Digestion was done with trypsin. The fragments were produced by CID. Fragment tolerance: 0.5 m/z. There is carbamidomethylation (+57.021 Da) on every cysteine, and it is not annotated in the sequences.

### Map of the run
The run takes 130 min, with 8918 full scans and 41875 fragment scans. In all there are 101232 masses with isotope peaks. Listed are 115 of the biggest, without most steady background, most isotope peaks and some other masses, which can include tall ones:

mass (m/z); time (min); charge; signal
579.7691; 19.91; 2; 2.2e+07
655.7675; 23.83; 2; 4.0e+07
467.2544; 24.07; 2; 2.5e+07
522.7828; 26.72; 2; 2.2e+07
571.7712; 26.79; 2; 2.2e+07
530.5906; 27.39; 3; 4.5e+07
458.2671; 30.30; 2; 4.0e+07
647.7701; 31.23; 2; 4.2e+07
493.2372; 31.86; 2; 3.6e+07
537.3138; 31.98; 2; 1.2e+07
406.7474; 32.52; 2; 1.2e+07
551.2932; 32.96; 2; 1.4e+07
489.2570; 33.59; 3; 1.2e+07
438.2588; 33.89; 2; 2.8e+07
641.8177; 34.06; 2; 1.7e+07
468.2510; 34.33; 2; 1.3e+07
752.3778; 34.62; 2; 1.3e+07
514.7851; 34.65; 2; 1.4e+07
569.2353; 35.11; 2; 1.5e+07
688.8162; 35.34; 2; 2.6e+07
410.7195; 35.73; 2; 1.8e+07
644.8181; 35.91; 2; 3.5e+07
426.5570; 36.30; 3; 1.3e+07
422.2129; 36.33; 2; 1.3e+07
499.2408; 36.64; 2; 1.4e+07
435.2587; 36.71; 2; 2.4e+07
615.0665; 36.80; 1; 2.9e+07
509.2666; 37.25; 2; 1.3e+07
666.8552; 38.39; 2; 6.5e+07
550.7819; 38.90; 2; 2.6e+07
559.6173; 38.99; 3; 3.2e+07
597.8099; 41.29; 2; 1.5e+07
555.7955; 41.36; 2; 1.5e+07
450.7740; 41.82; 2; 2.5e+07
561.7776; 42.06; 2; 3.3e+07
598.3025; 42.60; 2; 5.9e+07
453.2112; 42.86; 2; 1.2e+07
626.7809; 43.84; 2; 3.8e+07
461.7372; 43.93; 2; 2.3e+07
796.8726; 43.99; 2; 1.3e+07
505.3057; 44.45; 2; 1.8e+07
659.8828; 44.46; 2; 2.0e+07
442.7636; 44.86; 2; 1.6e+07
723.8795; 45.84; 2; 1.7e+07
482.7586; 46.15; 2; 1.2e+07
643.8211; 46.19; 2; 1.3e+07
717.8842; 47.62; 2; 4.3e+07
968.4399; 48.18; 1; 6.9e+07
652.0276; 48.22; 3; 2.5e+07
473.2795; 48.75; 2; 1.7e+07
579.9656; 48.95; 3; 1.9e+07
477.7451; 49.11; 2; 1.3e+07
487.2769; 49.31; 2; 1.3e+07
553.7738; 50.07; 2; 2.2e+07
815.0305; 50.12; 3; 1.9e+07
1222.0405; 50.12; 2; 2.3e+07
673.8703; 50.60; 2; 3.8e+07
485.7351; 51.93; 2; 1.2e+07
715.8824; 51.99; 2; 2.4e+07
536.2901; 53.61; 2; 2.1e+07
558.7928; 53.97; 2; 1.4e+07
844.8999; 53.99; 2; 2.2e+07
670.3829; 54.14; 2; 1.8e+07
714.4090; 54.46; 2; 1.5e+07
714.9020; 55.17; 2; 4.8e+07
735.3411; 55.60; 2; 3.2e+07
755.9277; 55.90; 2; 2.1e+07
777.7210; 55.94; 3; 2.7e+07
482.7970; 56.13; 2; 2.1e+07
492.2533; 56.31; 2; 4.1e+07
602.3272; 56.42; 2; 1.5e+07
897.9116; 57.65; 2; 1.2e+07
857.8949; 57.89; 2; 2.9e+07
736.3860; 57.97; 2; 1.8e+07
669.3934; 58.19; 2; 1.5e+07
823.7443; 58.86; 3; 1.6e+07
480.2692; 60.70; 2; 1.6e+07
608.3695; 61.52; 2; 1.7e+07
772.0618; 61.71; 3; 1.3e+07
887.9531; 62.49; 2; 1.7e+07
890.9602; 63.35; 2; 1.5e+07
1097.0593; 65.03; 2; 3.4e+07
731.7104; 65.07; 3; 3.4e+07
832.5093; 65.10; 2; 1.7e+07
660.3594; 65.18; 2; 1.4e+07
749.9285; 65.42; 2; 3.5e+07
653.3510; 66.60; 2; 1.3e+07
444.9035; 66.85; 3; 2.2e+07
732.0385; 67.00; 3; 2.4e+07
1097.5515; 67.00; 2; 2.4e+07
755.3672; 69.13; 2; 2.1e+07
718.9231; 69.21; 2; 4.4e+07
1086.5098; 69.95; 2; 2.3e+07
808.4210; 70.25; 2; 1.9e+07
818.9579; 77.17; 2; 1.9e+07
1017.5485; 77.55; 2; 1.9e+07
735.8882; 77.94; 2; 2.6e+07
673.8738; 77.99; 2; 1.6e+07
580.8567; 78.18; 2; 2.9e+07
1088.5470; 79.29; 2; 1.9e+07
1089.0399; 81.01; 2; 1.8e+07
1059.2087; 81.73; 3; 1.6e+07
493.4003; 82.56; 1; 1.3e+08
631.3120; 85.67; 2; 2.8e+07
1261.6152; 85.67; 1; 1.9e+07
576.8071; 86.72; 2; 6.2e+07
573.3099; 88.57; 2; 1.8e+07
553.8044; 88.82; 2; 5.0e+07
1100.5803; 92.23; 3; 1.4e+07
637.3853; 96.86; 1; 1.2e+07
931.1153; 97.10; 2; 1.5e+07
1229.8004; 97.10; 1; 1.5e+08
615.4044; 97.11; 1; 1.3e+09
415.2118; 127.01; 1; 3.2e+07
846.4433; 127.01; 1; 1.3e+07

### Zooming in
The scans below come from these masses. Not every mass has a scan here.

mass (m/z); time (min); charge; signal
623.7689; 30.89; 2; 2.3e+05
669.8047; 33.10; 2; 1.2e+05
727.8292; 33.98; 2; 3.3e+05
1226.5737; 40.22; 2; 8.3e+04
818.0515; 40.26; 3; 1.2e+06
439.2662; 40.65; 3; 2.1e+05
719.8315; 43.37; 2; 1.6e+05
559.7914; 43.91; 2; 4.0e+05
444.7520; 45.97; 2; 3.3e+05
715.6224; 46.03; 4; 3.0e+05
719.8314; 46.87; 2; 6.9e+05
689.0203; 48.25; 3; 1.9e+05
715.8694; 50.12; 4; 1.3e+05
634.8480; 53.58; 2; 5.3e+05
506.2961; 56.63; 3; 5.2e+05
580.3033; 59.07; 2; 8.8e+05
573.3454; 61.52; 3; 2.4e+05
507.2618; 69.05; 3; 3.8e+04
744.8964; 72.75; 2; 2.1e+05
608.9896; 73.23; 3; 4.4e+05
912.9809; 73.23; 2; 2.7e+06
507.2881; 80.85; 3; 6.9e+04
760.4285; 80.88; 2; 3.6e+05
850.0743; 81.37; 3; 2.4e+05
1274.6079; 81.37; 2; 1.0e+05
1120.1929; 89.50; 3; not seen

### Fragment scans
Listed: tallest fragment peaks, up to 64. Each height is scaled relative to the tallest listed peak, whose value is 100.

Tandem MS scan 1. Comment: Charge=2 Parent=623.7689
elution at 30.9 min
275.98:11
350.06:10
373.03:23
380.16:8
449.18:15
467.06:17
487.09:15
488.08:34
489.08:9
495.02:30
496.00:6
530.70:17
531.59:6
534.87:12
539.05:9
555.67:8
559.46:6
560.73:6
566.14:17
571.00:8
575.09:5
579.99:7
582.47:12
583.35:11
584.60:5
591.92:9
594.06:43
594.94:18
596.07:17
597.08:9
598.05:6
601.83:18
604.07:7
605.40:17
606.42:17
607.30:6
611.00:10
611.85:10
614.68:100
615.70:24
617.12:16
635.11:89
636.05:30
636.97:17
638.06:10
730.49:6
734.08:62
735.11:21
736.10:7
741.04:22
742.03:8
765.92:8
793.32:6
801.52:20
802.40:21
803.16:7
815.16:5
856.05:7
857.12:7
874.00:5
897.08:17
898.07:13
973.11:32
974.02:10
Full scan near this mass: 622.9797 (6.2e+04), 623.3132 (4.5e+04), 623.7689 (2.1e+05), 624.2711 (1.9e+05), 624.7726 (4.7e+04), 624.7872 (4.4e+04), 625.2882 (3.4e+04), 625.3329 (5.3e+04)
Match: EGYYVM(+15.99)DPEK [almost certain, 99%]
Ions assigned: y2 at 275.98 | b3 at 350.06 | y3 at 373.03 | y7^2 at 449.18 | y4 at 488.08 | y4 isotope at 489.08 | b4-H2O at 495.02 | y8^2 at 530.70 | b5-H2O at 594.06 | b5-H2O isotope at 594.94 | p-H2O^2 at 614.68 | y5-H2O at 617.12 | y5 at 635.11 | y5 isotope at 636.05 | y6 at 734.08 | y6 isotope at 735.11

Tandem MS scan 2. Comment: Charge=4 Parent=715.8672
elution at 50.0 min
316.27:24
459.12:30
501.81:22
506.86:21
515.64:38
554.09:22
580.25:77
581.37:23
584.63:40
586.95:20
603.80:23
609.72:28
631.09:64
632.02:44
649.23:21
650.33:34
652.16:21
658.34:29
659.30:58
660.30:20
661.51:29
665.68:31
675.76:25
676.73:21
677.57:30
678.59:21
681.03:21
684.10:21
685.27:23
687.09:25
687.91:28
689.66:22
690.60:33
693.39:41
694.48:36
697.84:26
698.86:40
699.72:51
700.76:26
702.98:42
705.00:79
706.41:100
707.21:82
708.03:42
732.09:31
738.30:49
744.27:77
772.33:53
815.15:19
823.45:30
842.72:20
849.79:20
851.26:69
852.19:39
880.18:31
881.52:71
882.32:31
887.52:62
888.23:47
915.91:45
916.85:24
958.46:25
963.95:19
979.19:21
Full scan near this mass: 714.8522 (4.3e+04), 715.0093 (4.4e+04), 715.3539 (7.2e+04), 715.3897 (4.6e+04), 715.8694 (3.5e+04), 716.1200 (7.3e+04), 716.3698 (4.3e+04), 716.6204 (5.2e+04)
Match: SLN(+0.98)DHHVLLEGTLLKPNM(+15.99)VTPGSENK [more likely than not, 65%]
Ions assigned: b3 or y6^2 at 316.27 | y4-H2O or b8^2 at 459.12 | b10^2 at 580.25 | y6 at 631.09 | b12^2 or y12^2 at 659.30 | b18^3 at 677.57 | b20^3 at 744.27 | y14^2 or b14^2 at 772.33 | y16^2 at 851.26 | y17^2 at 915.91

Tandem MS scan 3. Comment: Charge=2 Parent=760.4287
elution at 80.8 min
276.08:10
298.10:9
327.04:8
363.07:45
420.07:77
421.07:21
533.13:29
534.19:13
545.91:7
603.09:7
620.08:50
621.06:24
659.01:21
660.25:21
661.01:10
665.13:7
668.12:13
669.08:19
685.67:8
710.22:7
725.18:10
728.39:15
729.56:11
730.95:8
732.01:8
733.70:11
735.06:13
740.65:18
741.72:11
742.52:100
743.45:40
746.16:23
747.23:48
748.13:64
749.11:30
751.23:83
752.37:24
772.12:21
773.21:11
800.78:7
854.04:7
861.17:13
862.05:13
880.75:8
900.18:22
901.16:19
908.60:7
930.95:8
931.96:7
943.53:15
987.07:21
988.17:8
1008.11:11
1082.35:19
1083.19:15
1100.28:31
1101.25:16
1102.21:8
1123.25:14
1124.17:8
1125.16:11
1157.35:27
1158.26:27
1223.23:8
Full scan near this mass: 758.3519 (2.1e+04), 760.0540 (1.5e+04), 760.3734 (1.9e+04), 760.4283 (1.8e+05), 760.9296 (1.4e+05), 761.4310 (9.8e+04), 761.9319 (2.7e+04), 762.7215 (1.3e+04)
Match: AIIVDFIQSLGSTR [almost certain, 99%]
Ions assigned: y2 at 276.08 | b3 at 298.10 | y3 at 363.07 | y4 at 420.07 | y4 isotope at 421.07 | y5 at 533.13 | y5 isotope at 534.19 | y6 at 620.08 | y6 isotope at 621.06 | b6 at 659.01 | y12^2 at 668.12 | y7 at 748.13 | y7 isotope at 749.11 | p-H2O^2 at 751.23 | b7 at 772.12 | b7 isotope at 773.21 | y8 at 861.17 | b8 at 900.18 | b9 at 987.07 | b9 isotope at 988.17 | y9 at 1008.11 | b10-H2O at 1082.35 | b10-H2O isotope at 1083.19 | b10 at 1100.28 | b10 isotope at 1101.25 | y10 at 1123.25 | y10 isotope at 1124.17 | b11 at 1157.35

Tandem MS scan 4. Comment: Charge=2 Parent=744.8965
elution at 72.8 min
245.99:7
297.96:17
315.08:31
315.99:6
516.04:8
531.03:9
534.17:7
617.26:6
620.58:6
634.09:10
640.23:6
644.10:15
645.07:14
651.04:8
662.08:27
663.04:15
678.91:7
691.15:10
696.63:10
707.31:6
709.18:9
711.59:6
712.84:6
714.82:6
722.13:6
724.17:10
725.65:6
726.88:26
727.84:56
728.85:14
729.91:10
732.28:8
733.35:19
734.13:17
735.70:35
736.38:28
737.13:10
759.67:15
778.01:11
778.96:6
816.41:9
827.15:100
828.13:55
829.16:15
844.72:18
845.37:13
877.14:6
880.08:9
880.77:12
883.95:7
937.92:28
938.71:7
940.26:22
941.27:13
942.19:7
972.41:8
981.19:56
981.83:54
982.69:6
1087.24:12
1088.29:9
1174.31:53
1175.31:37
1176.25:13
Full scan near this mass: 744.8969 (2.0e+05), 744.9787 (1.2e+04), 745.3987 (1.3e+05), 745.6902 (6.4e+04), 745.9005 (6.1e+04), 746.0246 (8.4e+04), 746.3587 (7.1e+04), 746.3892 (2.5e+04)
Match: WQSFIPDLVNAAK [about even, 45%]
Ions assigned: b2-NH3 at 297.96 | b2 at 315.08 | b4-H2O at 531.03 | a5 at 634.09 | b5-H2O at 644.10 | b5 at 662.08 | b5 isotope at 663.04 | p-H2O^2 at 735.70 | y8 at 827.15 | y8 isotope at 828.13 | y9 at 940.26 | y9 isotope at 941.27 | y10 at 1087.24 | y10 isotope at 1088.29 | y11 at 1174.31 | y11 isotope at 1175.31

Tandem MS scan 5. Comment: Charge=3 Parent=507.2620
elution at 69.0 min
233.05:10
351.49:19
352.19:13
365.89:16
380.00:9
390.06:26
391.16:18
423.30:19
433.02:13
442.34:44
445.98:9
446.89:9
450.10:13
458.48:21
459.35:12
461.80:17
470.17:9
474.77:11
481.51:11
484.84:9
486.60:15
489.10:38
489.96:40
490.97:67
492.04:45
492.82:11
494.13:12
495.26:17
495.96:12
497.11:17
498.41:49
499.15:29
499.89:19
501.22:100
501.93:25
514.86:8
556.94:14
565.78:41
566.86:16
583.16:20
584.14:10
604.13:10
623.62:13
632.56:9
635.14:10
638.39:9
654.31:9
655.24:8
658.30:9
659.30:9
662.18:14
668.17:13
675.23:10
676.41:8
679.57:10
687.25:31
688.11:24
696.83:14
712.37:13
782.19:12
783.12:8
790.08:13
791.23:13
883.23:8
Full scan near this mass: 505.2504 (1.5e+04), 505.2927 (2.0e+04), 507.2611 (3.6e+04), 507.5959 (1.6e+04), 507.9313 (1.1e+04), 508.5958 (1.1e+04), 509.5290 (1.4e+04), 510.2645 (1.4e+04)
Match: IHFNAFDALTGWK [almost certain, 99%]
Ions assigned: b2-H2O at 233.05 | b6^2 at 365.89 | y3 at 390.06 | b7^2 at 423.30 | y4 at 490.97 | b4-H2O at 494.13 | p-H2O^3 at 501.22 | b10^2 at 565.78 | b5 at 583.16 | y5 at 604.13 | y11^2 at 635.14 | y6 at 675.23 | b12^2 at 687.25

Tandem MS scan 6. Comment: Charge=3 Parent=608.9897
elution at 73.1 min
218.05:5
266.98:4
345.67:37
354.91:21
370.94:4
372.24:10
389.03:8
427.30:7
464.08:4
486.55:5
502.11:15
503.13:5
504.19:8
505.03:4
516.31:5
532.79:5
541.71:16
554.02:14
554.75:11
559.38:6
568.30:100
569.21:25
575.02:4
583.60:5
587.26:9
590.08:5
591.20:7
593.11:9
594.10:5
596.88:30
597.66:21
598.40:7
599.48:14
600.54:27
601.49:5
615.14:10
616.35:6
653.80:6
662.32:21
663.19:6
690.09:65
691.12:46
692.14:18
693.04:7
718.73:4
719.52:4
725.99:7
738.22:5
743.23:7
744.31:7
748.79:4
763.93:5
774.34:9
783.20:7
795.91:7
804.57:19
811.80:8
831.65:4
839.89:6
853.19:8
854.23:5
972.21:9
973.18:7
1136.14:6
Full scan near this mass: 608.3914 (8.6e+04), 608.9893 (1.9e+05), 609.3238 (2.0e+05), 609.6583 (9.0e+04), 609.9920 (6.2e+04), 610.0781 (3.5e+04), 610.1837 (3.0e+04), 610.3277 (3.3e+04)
Match: FLQILQDNYPEFVAK [almost certain, 99%]
Ions assigned: y2 at 218.05 | y6^2 at 345.67 | b6^2 at 372.24 | b3 at 389.03 | y4 at 464.08 | b8^2 at 486.55 | b4 at 502.11 | b4 isotope at 503.13 | y9^2 at 541.71 | b9^2 at 568.30 | a5 at 587.26 | y5 at 593.11 | b5 at 615.14 | y11^2 at 662.32 | y6 at 690.09 | y12^2 at 718.73 | b6 at 743.23 | y13-NH3^2 or y13-H2O^2 at 774.34 | b13^2 at 804.57 | y7 at 853.19 | y7 isotope at 854.23 | b8 at 972.21 | b8 isotope at 973.18

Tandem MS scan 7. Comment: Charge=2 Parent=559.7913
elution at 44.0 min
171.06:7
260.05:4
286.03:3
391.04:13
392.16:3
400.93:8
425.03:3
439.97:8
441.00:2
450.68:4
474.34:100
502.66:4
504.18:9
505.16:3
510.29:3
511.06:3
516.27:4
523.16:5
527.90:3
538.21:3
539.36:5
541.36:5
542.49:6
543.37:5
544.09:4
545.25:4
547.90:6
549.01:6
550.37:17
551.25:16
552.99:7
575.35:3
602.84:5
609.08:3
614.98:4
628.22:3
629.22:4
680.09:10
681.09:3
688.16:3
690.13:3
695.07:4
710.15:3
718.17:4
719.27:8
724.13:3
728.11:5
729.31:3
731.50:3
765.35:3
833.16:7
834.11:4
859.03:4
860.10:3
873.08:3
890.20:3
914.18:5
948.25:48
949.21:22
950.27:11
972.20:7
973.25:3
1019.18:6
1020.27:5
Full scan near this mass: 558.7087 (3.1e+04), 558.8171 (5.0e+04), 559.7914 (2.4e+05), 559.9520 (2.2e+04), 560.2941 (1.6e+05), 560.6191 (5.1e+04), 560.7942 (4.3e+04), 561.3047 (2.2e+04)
Match: VADDDVIMIK [highly likely, 85%]; VADDDVLMIK [less likely, 15%]
I/L variants: identical fragment masses.
Ions assigned for the leading candidate: b2 at 171.06 | y2 at 260.05 | b3 at 286.03 | y3 at 391.04 | y3 isotope at 392.16 | b4 at 400.93 | y8^2 at 474.34 | y4 at 504.18 | y4 isotope at 505.16 | p-H2O^2 at 550.37 | b6 at 614.98 | b7-H2O at 710.15 | y6 at 718.17 | b7 at 728.11 | y7 at 833.16 | y7 isotope at 834.11 | b8 at 859.03 | y8 at 948.25 | y8 isotope at 949.21 | b9 at 972.20 | b9 isotope at 973.25 | y9 at 1019.18

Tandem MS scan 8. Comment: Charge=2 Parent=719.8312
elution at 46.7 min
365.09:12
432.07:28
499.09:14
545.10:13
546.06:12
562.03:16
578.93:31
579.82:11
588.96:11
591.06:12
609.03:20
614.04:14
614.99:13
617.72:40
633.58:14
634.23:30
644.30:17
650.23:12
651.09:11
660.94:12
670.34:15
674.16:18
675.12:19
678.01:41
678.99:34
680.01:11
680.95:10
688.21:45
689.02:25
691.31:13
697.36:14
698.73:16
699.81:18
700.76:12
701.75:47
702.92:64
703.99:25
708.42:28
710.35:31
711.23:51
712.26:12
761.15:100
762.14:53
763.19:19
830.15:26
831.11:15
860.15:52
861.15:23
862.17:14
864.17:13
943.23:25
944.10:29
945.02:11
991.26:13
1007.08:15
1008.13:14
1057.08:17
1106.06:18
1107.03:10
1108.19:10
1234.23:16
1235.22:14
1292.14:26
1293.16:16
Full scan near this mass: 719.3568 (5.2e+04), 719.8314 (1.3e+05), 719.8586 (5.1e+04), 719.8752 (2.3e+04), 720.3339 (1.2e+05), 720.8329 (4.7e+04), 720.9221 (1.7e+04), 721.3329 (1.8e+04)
Match: GM(+15.99)QDMVSEIDAVK [almost certain, 99%]
Ions assigned: y4 at 432.07 | y5 at 545.10 | b5-NH3 at 562.03 | b5 at 578.93 | b5 isotope at 579.82 | y11^2 at 617.72 | b6-NH3 at 660.94 | y6 at 674.16 | b6 at 678.01 | y12^2 at 691.31 | p-H2O^2 at 710.35 | y7 at 761.15 | y7 isotope at 762.14 | y8 at 860.15 | y8 isotope at 861.15 | y9 at 991.26 | b9 at 1007.08 | y11 at 1234.23 | y11 isotope at 1235.22

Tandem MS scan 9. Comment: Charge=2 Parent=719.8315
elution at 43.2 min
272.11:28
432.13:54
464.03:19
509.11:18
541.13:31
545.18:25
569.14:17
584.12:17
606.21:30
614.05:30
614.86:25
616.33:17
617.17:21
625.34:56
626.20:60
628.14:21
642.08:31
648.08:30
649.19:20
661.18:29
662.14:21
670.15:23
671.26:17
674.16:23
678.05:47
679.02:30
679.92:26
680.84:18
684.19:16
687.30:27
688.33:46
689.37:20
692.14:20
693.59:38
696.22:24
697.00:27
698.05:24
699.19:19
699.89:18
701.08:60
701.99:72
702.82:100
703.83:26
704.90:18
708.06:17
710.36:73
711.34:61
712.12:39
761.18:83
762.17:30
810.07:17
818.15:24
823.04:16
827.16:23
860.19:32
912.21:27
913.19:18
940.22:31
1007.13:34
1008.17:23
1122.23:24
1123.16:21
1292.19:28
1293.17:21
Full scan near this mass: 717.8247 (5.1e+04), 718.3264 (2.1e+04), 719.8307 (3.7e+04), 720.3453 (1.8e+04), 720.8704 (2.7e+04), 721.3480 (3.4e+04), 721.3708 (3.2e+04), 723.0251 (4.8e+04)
Same precursor as scan 8, but 3 min earlier. A modification may sit on another residue here, which would move the fragments between the two sites. Shared peaks include scan 8's b6, y5, y6, y7 and y8.
Match: GMQDM(+15.99)VSEIDAVK [highly likely, 90%]; GM(+15.99)QDMVSEIDAVK [less likely, 10%]
Too few site-determining ions to place the modification firmly.
Ions assigned for the leading candidate: y4 or b4 at 432.13 | y5 at 545.18 | y6 at 674.16 | b6 at 678.05 | p-H2O^2 at 710.36 | y7 at 761.18 | y7 isotope at 762.17 | y8 at 860.19 | y9 or b9 at 1007.13 | b10 or y10 at 1122.23 | b12 at 1292.19 | b12 isotope at 1293.17

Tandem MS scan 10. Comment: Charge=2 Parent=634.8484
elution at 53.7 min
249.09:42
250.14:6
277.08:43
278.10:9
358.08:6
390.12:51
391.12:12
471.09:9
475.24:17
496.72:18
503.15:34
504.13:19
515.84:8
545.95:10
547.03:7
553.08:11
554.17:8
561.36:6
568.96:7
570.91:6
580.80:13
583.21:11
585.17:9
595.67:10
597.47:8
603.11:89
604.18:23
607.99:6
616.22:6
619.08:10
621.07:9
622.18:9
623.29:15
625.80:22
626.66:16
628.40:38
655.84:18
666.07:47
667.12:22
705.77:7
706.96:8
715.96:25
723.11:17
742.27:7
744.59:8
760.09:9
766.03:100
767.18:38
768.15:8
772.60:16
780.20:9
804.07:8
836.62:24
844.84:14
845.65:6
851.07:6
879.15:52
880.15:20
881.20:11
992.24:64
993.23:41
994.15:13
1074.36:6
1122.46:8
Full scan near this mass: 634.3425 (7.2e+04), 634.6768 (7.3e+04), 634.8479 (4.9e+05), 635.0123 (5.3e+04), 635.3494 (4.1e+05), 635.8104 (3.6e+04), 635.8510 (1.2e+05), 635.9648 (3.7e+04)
Match: YIILYGGDNLK [almost certain, 99%]
Ions assigned: a2 at 249.09 | b2 at 277.08 | b3 at 390.12 | b3 isotope at 391.12 | y4-H2O at 471.09 | y9^2 at 496.72 | b4 at 503.15 | y5 at 545.95 | y10^2 at 553.08 | y6 at 603.11 | y6 isotope at 604.18 | p-H2O^2 at 625.80 | b5 at 666.07 | b5 isotope at 667.12 | b6 at 723.11 | y7 at 766.03 | y7 isotope at 767.18 | b7 at 780.20 | y8 at 879.15 | y8 isotope at 880.15 | y9 at 992.24 | y9 isotope at 993.23 | b10 at 1122.46

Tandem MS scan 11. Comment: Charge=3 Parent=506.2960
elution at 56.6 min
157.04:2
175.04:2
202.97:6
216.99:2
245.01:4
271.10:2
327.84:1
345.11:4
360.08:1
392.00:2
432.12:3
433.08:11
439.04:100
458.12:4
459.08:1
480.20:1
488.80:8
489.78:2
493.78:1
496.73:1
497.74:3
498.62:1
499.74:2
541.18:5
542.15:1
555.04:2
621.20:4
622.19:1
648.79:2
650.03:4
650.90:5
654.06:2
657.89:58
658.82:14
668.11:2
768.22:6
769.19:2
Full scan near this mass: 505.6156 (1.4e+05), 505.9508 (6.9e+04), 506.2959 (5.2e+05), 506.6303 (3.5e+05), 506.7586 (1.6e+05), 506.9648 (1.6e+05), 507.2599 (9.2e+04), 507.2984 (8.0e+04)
Match: SDPVIHTLLPLSPK [about even, 60%]
Ions assigned: a2 at 175.04 | b2 at 202.97 | b8^2 at 432.12 | y12-H2O^3 at 433.08 | y12^3 at 439.04 | b9^2 at 488.80 | y5 at 541.18 | y5 isotope at 542.15 | a6 at 621.20 | y12^2 at 657.89

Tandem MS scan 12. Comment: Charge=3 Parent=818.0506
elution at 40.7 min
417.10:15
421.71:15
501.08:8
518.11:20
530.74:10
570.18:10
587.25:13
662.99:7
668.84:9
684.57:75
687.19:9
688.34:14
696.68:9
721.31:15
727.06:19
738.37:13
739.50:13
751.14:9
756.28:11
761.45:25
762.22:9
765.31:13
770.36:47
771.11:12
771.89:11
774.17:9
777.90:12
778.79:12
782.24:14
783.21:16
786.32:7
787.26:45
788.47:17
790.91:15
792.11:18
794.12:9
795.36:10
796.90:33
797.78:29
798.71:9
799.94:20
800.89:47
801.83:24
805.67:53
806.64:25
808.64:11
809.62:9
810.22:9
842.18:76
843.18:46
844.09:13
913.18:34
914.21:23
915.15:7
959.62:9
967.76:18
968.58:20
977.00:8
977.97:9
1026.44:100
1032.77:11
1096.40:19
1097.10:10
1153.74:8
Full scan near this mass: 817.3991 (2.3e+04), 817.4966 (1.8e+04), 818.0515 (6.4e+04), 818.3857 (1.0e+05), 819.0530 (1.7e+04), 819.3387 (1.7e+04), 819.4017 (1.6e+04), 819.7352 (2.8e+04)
Match: KYGQDATNVGDEGGFAPNIQENK [highly likely, 90%]
Ions assigned: y7^2 at 421.71 | y4-NH3 at 501.08 | y4 at 518.11 | y9^2 at 530.74 | b6 at 662.99 | b14^2 at 696.68 | y14^2 at 738.37 | b15^2 at 770.36 | b16-H2O^2 at 796.90 | b16^2 at 805.67 | y7 at 842.18 | y7 isotope at 843.18 | y8 at 913.18 | y8 isotope at 914.21 | b19^2 at 967.76 | b21^2 at 1096.40

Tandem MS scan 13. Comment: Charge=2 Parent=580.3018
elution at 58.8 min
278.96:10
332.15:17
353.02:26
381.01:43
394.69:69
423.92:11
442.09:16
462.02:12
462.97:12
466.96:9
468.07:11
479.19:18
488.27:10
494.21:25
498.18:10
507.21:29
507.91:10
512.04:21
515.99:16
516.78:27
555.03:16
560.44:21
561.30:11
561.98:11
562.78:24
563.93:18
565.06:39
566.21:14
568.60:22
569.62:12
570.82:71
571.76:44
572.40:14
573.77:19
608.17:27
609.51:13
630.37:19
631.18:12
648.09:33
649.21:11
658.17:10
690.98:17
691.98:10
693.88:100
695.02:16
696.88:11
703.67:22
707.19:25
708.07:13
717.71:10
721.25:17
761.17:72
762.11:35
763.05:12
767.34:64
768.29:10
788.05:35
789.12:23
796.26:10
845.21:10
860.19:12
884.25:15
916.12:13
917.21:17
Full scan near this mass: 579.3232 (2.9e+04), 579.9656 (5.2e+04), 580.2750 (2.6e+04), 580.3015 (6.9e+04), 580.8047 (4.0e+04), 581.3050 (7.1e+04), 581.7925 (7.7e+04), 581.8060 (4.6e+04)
Match: ELGVLADWEK [about even, 60%]
Ions assigned: b4-H2O or y6^2 at 381.01 | y3 at 462.02 | b5-H2O at 494.21 | b5 at 512.04 | p-H2O^2 at 570.82 | y5 at 648.09 | y5 isotope at 649.21 | y6 at 761.17 | y6 isotope at 762.11 | y7 at 860.19 | b8 at 884.25 | y8 at 917.21

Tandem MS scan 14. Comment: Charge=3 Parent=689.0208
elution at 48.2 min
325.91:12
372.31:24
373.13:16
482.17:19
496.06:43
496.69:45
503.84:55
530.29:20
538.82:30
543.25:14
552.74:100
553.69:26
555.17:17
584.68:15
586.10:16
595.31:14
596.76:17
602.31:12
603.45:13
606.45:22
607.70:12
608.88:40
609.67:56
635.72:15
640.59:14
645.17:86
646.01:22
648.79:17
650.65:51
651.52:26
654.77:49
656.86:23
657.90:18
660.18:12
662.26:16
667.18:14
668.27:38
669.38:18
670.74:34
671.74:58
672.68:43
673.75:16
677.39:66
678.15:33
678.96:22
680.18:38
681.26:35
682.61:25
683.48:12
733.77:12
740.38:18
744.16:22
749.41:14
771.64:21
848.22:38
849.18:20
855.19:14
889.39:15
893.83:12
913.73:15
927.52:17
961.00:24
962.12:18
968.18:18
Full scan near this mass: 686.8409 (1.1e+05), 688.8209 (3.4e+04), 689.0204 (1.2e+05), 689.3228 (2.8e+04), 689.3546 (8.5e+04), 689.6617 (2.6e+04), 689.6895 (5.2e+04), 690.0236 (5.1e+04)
Match: DRPSLVGEHLIYVSTHQN [more likely than not, 75%]
Ions assigned: b9^2 at 496.69 | b10^2 at 552.74 | y5 at 586.10 | y10^2 at 606.45 | b11^2 at 609.67 | b17^3 at 645.17 | y17^3 at 650.65 | y6-H2O at 667.18 | b6 at 668.27 | b6 isotope at 669.38 | y11^2 at 670.74 | y7 at 848.22 | y7 isotope at 849.18

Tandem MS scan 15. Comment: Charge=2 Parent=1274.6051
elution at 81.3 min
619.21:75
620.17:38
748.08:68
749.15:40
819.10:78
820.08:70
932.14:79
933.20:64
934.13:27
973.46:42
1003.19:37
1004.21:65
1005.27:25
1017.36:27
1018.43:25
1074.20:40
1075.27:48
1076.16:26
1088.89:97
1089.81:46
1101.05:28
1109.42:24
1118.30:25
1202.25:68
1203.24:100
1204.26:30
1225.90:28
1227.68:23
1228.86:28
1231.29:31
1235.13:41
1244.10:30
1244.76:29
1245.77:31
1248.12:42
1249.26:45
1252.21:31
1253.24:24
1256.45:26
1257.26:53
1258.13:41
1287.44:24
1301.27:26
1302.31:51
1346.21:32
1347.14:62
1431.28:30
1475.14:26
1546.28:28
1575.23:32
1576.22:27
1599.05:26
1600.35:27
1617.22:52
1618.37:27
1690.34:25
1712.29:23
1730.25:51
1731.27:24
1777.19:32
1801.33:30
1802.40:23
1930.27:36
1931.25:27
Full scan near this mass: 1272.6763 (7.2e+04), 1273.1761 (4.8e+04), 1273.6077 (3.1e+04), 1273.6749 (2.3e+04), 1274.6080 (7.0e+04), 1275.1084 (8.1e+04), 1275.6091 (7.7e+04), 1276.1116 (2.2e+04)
Match: AIELDTESDGSEVQAALAEWTGQK [almost certain, 99%]
Ions assigned: y5 at 619.21 | y5 isotope at 620.17 | y6 at 748.08 | y6 isotope at 749.15 | y7 at 819.10 | y8 at 932.14 | y9 at 1003.19 | y19^2 at 1004.21 | y10 at 1074.20 | b11 at 1118.30 | y11 at 1202.25 | y12 at 1301.27 | b13 at 1346.21

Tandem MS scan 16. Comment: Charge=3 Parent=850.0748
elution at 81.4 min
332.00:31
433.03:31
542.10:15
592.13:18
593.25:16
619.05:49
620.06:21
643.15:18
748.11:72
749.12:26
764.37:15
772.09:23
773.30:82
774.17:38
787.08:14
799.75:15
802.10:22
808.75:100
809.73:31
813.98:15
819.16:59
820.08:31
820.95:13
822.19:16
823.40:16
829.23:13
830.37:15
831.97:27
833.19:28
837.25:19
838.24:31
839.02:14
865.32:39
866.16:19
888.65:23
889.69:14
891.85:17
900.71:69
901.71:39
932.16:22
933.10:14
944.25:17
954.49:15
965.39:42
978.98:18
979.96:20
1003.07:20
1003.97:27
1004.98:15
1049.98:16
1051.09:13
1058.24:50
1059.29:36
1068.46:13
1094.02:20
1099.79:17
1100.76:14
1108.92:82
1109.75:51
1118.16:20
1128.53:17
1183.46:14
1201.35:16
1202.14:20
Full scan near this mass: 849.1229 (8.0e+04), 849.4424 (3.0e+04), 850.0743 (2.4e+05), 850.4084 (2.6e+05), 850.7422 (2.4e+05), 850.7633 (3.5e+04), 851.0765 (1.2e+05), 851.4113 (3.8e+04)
Same neutral mass as scan 15, at another charge and at about the same time. The peaks in common include that scan's y5, y6, y7, y8 and y19^2.
Match: AIELDTESDGSEVQAALAEWTGQK [almost certain, 99%]
Ions assigned: y3 at 332.00 | y4 at 433.03 | b5 at 542.10 | y5 at 619.05 | y5 isotope at 620.06 | b6 at 643.15 | y6 at 748.11 | y6 isotope at 749.12 | b15-H2O^2 at 764.37 | b7 at 772.09 | b15^2 at 773.30 | b16-H2O^2 at 799.75 | b16^2 at 808.75 | y7 at 819.16 | y7 isotope at 820.08 | b17^2 at 865.32 | y17^2 at 888.65 | b18-H2O^2 at 891.85 | b18^2 at 900.71 | y8 at 932.16 | y8 isotope at 933.10 | b19^2 at 965.39 | y19^2 at 1003.97 | b20^2 at 1058.24 | b21-H2O^2 at 1099.79 | b21^2 at 1108.92 | y21^2 or b11 at 1118.16 | b22-H2O^2 at 1128.53 | b23^2 at 1201.35

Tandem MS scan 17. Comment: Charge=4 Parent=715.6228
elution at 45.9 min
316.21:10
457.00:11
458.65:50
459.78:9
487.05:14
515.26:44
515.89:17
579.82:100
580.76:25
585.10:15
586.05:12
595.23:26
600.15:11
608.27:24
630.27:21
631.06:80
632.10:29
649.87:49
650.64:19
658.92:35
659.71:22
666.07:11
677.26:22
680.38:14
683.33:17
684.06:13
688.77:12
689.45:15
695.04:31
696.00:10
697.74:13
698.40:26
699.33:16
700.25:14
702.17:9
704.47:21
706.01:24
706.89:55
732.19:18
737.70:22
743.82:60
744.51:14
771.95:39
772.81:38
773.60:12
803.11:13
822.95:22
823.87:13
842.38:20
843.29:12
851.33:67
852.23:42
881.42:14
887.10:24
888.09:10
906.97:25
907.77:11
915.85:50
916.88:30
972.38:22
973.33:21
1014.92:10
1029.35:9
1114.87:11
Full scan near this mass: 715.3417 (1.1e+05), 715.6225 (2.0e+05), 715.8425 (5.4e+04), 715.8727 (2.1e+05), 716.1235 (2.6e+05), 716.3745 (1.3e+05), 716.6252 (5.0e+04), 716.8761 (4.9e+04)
Match: SLNDHHVLLEGTLLKPNM(+15.99)VTPGSENK [almost certain, 99%]
Ions assigned: b8^2 at 458.65 | b10^2 at 579.82 | b11^2 at 608.27 | y6 at 631.06 | y6 isotope at 632.10 | b12^2 at 658.92 | y7 at 732.19 | b20^3 at 743.82 | b14^2 at 771.95 | y15^2 at 822.95 | y16^2 at 851.33 | y17^2 at 915.85 | y18^2 at 972.38 | y19^2 or b9 at 1029.35

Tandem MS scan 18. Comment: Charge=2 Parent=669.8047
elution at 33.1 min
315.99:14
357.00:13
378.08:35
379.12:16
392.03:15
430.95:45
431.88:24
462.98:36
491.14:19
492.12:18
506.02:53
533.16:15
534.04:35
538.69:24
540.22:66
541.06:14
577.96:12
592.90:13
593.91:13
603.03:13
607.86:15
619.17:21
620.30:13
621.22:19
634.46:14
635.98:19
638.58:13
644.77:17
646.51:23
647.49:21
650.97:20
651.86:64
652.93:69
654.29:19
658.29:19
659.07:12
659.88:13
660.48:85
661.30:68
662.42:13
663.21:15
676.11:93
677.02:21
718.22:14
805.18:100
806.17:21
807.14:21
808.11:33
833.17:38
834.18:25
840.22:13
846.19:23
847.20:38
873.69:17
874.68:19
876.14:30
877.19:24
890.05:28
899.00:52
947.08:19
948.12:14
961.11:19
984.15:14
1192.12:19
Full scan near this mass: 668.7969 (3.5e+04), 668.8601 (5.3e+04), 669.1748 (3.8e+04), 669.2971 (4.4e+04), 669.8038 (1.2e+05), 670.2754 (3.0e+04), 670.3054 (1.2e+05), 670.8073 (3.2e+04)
Match: FDEAAEGLQCAK [almost certain, 99%]
Ions assigned: y3 at 378.08 | b3 at 392.03 | b4 at 462.98 | y4 at 506.02 | b5 at 534.04 | y10^2 at 538.69 | y5 at 619.17 | p-H2O^2 at 660.48 | b6 at 663.21 | y6 at 676.11 | y6 isotope at 677.02 | y7 at 805.18 | y7 isotope at 806.17 | b8 at 833.17 | b8 isotope at 834.18 | y8 at 876.14 | b9 at 961.11

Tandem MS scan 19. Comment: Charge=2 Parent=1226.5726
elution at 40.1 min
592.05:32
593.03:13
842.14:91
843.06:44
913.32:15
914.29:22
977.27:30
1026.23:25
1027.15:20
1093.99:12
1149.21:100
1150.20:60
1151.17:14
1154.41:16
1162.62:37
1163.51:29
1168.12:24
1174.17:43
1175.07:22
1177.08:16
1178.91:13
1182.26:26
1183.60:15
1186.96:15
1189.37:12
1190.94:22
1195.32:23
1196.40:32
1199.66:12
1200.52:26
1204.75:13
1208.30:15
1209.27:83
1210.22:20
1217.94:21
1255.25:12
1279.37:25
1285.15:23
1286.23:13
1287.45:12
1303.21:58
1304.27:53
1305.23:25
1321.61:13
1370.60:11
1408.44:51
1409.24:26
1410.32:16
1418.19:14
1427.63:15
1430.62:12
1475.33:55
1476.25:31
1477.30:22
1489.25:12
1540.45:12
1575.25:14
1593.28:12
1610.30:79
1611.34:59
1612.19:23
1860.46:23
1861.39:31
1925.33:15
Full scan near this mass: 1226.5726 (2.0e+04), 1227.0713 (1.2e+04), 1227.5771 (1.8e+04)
Match: KYGQDATNVGDEGGFAPNIQENK [highly likely, 90%]
Ions assigned: b5 at 592.05 | b5 isotope at 593.03 | y7 at 842.14 | y7 isotope at 843.06 | y8 at 913.32 | b9 at 977.27 | b11 at 1149.21 | b11 isotope at 1150.20 | y22^2 at 1162.62 | y11 at 1174.17 | y11 isotope at 1175.07 | y12 at 1303.21 | y12 isotope at 1304.27 | y13 at 1418.19 | y14 at 1475.33 | y14 isotope at 1476.25 | b16-NH3 at 1593.28 | b16 at 1610.30 | b16 isotope at 1611.34 | y18 at 1860.46 | y18 isotope at 1861.39

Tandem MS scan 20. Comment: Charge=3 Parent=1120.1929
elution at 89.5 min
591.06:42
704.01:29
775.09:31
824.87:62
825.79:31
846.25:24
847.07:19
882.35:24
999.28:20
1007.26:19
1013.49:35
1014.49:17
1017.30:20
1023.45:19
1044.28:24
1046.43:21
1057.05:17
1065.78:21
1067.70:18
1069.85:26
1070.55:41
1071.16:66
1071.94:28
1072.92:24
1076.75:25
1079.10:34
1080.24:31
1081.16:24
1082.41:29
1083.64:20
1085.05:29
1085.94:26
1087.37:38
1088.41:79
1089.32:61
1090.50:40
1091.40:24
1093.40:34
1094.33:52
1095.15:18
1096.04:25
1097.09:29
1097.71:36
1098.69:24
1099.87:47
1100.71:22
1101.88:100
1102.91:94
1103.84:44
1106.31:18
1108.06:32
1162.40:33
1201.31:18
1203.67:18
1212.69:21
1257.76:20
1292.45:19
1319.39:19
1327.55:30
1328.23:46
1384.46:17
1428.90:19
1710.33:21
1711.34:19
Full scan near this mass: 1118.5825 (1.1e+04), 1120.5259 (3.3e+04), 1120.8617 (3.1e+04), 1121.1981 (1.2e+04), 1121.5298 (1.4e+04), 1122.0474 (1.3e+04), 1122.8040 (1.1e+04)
Match: TTPAGEYLTSALNEFDPDQFDSLAAISDGANK [highly likely, 90%]
Ions assigned: y6 at 591.06 | y16^2 at 824.87 | y9 at 846.25 | y17^2 at 882.35 | y11 at 1046.43 | b20^2 at 1099.87 | b24^2 at 1292.45 | b25^2 at 1328.23

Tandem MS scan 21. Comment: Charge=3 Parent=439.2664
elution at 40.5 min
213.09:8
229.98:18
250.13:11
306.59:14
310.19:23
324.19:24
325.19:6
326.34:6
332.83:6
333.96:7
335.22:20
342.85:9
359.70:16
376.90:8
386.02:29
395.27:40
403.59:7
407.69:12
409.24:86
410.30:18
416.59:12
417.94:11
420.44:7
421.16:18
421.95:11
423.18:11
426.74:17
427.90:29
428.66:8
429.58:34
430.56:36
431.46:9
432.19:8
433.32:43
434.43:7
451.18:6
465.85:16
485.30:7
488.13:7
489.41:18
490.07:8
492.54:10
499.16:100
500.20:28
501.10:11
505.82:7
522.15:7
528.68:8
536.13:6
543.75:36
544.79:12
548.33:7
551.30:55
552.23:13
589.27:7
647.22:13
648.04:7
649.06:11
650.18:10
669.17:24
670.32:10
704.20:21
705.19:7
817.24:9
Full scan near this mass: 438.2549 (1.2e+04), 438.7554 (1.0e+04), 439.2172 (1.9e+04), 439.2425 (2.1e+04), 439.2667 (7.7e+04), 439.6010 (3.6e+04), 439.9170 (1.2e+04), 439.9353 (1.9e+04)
Match: ITHVPVGILRPN [almost certain, 99%]
Ions assigned: y2 at 229.98 | y4^2 at 250.13 | y5^2 at 306.59 | b6^2 at 324.19 | b3-H2O at 333.96 | y6^2 at 335.22 | y3 at 386.02 | b11^3 at 395.27 | b8^2 at 409.24 | b4 at 451.18 | b9^2 at 465.85 | y4 at 499.16 | y4 isotope at 500.20 | b10^2 at 543.75 | y10^2 at 551.30 | b6 at 647.22 | b6 isotope at 648.04 | y6 at 669.17 | y6 isotope at 670.32 | b7 at 704.20 | b7 isotope at 705.19 | b8 at 817.24

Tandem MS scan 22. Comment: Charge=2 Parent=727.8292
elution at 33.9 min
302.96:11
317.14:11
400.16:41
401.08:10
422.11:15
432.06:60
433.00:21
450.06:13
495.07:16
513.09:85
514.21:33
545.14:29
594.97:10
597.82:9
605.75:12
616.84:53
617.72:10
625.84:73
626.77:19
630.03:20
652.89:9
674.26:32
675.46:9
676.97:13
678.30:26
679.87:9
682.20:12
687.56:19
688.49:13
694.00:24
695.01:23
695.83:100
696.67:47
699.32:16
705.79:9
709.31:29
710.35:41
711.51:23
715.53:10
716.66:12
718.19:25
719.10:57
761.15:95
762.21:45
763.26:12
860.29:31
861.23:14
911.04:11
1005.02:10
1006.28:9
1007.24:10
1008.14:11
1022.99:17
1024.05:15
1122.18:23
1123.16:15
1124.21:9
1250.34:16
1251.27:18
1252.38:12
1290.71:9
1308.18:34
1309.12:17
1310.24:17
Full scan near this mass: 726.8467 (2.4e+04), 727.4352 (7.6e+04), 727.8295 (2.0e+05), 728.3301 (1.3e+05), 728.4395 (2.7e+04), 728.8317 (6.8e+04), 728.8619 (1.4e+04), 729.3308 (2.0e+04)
Against scan 9, this peptide measures about 16.00 Da heavier. The peaks in common include scan 9's y5, y6, y7 and y8. Shifted by that mass: that scan's b6 to 694.00, b12 to 1308.18.
Match: GM(+15.99)QDM(+15.99)VSEIDAVK [almost certain, 99%]
Ions assigned: y3 at 317.14 | y4 at 432.06 | y4 isotope at 433.00 | y5 at 545.14 | b5 at 594.97 | y11^2 at 625.84 | y6 at 674.26 | b6-NH3 at 676.97 | b6 at 694.00 | y12^2 at 699.32 | p-H2O^2 at 719.10 | y7 at 761.15 | y7 isotope at 762.21 | y8 at 860.29 | y8 isotope at 861.23 | b9-NH3 at 1006.28 | y9 at 1007.24 | y10 at 1122.18 | y10 isotope at 1123.16 | y11 at 1250.34 | b12 at 1308.18 | b12 isotope at 1309.12

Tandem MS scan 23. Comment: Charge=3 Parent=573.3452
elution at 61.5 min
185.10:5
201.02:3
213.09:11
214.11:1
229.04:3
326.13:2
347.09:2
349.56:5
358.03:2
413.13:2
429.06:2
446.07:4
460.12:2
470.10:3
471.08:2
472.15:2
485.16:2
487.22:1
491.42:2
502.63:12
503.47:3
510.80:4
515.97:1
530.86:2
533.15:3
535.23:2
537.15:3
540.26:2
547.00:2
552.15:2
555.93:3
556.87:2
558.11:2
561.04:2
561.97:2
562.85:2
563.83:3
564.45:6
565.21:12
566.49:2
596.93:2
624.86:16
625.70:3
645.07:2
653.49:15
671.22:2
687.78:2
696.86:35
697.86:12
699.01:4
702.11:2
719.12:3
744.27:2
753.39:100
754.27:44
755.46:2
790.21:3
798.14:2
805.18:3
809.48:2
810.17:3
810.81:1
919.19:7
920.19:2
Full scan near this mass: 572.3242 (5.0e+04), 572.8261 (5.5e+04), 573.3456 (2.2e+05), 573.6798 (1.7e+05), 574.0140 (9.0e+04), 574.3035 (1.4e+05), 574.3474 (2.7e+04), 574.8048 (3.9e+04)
Match: VLISGPPIKDPEALLR [almost certain, 99%]
Ions assigned: a2 at 185.10 | b2 at 213.09 | b3 at 326.13 | b4 at 413.13 | y14^3 or b10-NH3^2 at 502.63 | b10^2 at 510.80 | y11^2 at 624.86 | y12^2 at 653.49 | y13^2 at 696.86 | y14^2 at 753.39 | y15^2 at 810.17

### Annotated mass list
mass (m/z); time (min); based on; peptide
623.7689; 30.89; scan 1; EGYYVM(+15.99)DPEK
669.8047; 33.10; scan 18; FDEAAEGLQCAK
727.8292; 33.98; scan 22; GM(+15.99)QDM(+15.99)VSEIDAVK
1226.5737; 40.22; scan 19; KYGQDATNVGDEGGFAPNIQENK
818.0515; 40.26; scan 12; KYGQDATNVGDEGGFAPNIQENK
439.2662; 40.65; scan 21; ITHVPVGILRPN
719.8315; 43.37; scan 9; GMQDM(+15.99)VSEIDAVK (site uncertain)
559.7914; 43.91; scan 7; VADDDVIMIK
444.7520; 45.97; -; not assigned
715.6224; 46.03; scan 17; SLNDHHVLLEGTLLKPNM(+15.99)VTPGSENK
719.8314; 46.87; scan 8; GM(+15.99)QDMVSEIDAVK
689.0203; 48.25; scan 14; DRPSLVGEHLIYVSTHQN (uncertain)
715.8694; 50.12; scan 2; SLN(+0.98)DHHVLLEGTLLKPNM(+15.99)VTPGSENK (uncertain)
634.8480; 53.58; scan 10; YIILYGGDNLK
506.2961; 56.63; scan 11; SDPVIHTLLPLSPK (uncertain)
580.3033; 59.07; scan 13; ELGVLADWEK (uncertain)
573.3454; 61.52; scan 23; VLISGPPIKDPEALLR
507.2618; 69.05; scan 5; IHFNAFDALTGWK
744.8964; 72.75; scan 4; WQSFIPDLVNAAK (only a guess)
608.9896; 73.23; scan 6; FLQILQDNYPEFVAK
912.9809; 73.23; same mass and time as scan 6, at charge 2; FLQILQDNYPEFVAK
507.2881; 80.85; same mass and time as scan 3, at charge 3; AIIVDFIQSLGSTR
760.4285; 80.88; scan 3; AIIVDFIQSLGSTR
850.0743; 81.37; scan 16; AIELDTESDGSEVQAALAEWTGQK
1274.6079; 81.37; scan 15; AIELDTESDGSEVQAALAEWTGQK
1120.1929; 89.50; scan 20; TTPAGEYLTSALNEFDPDQFDSLAAISDGANK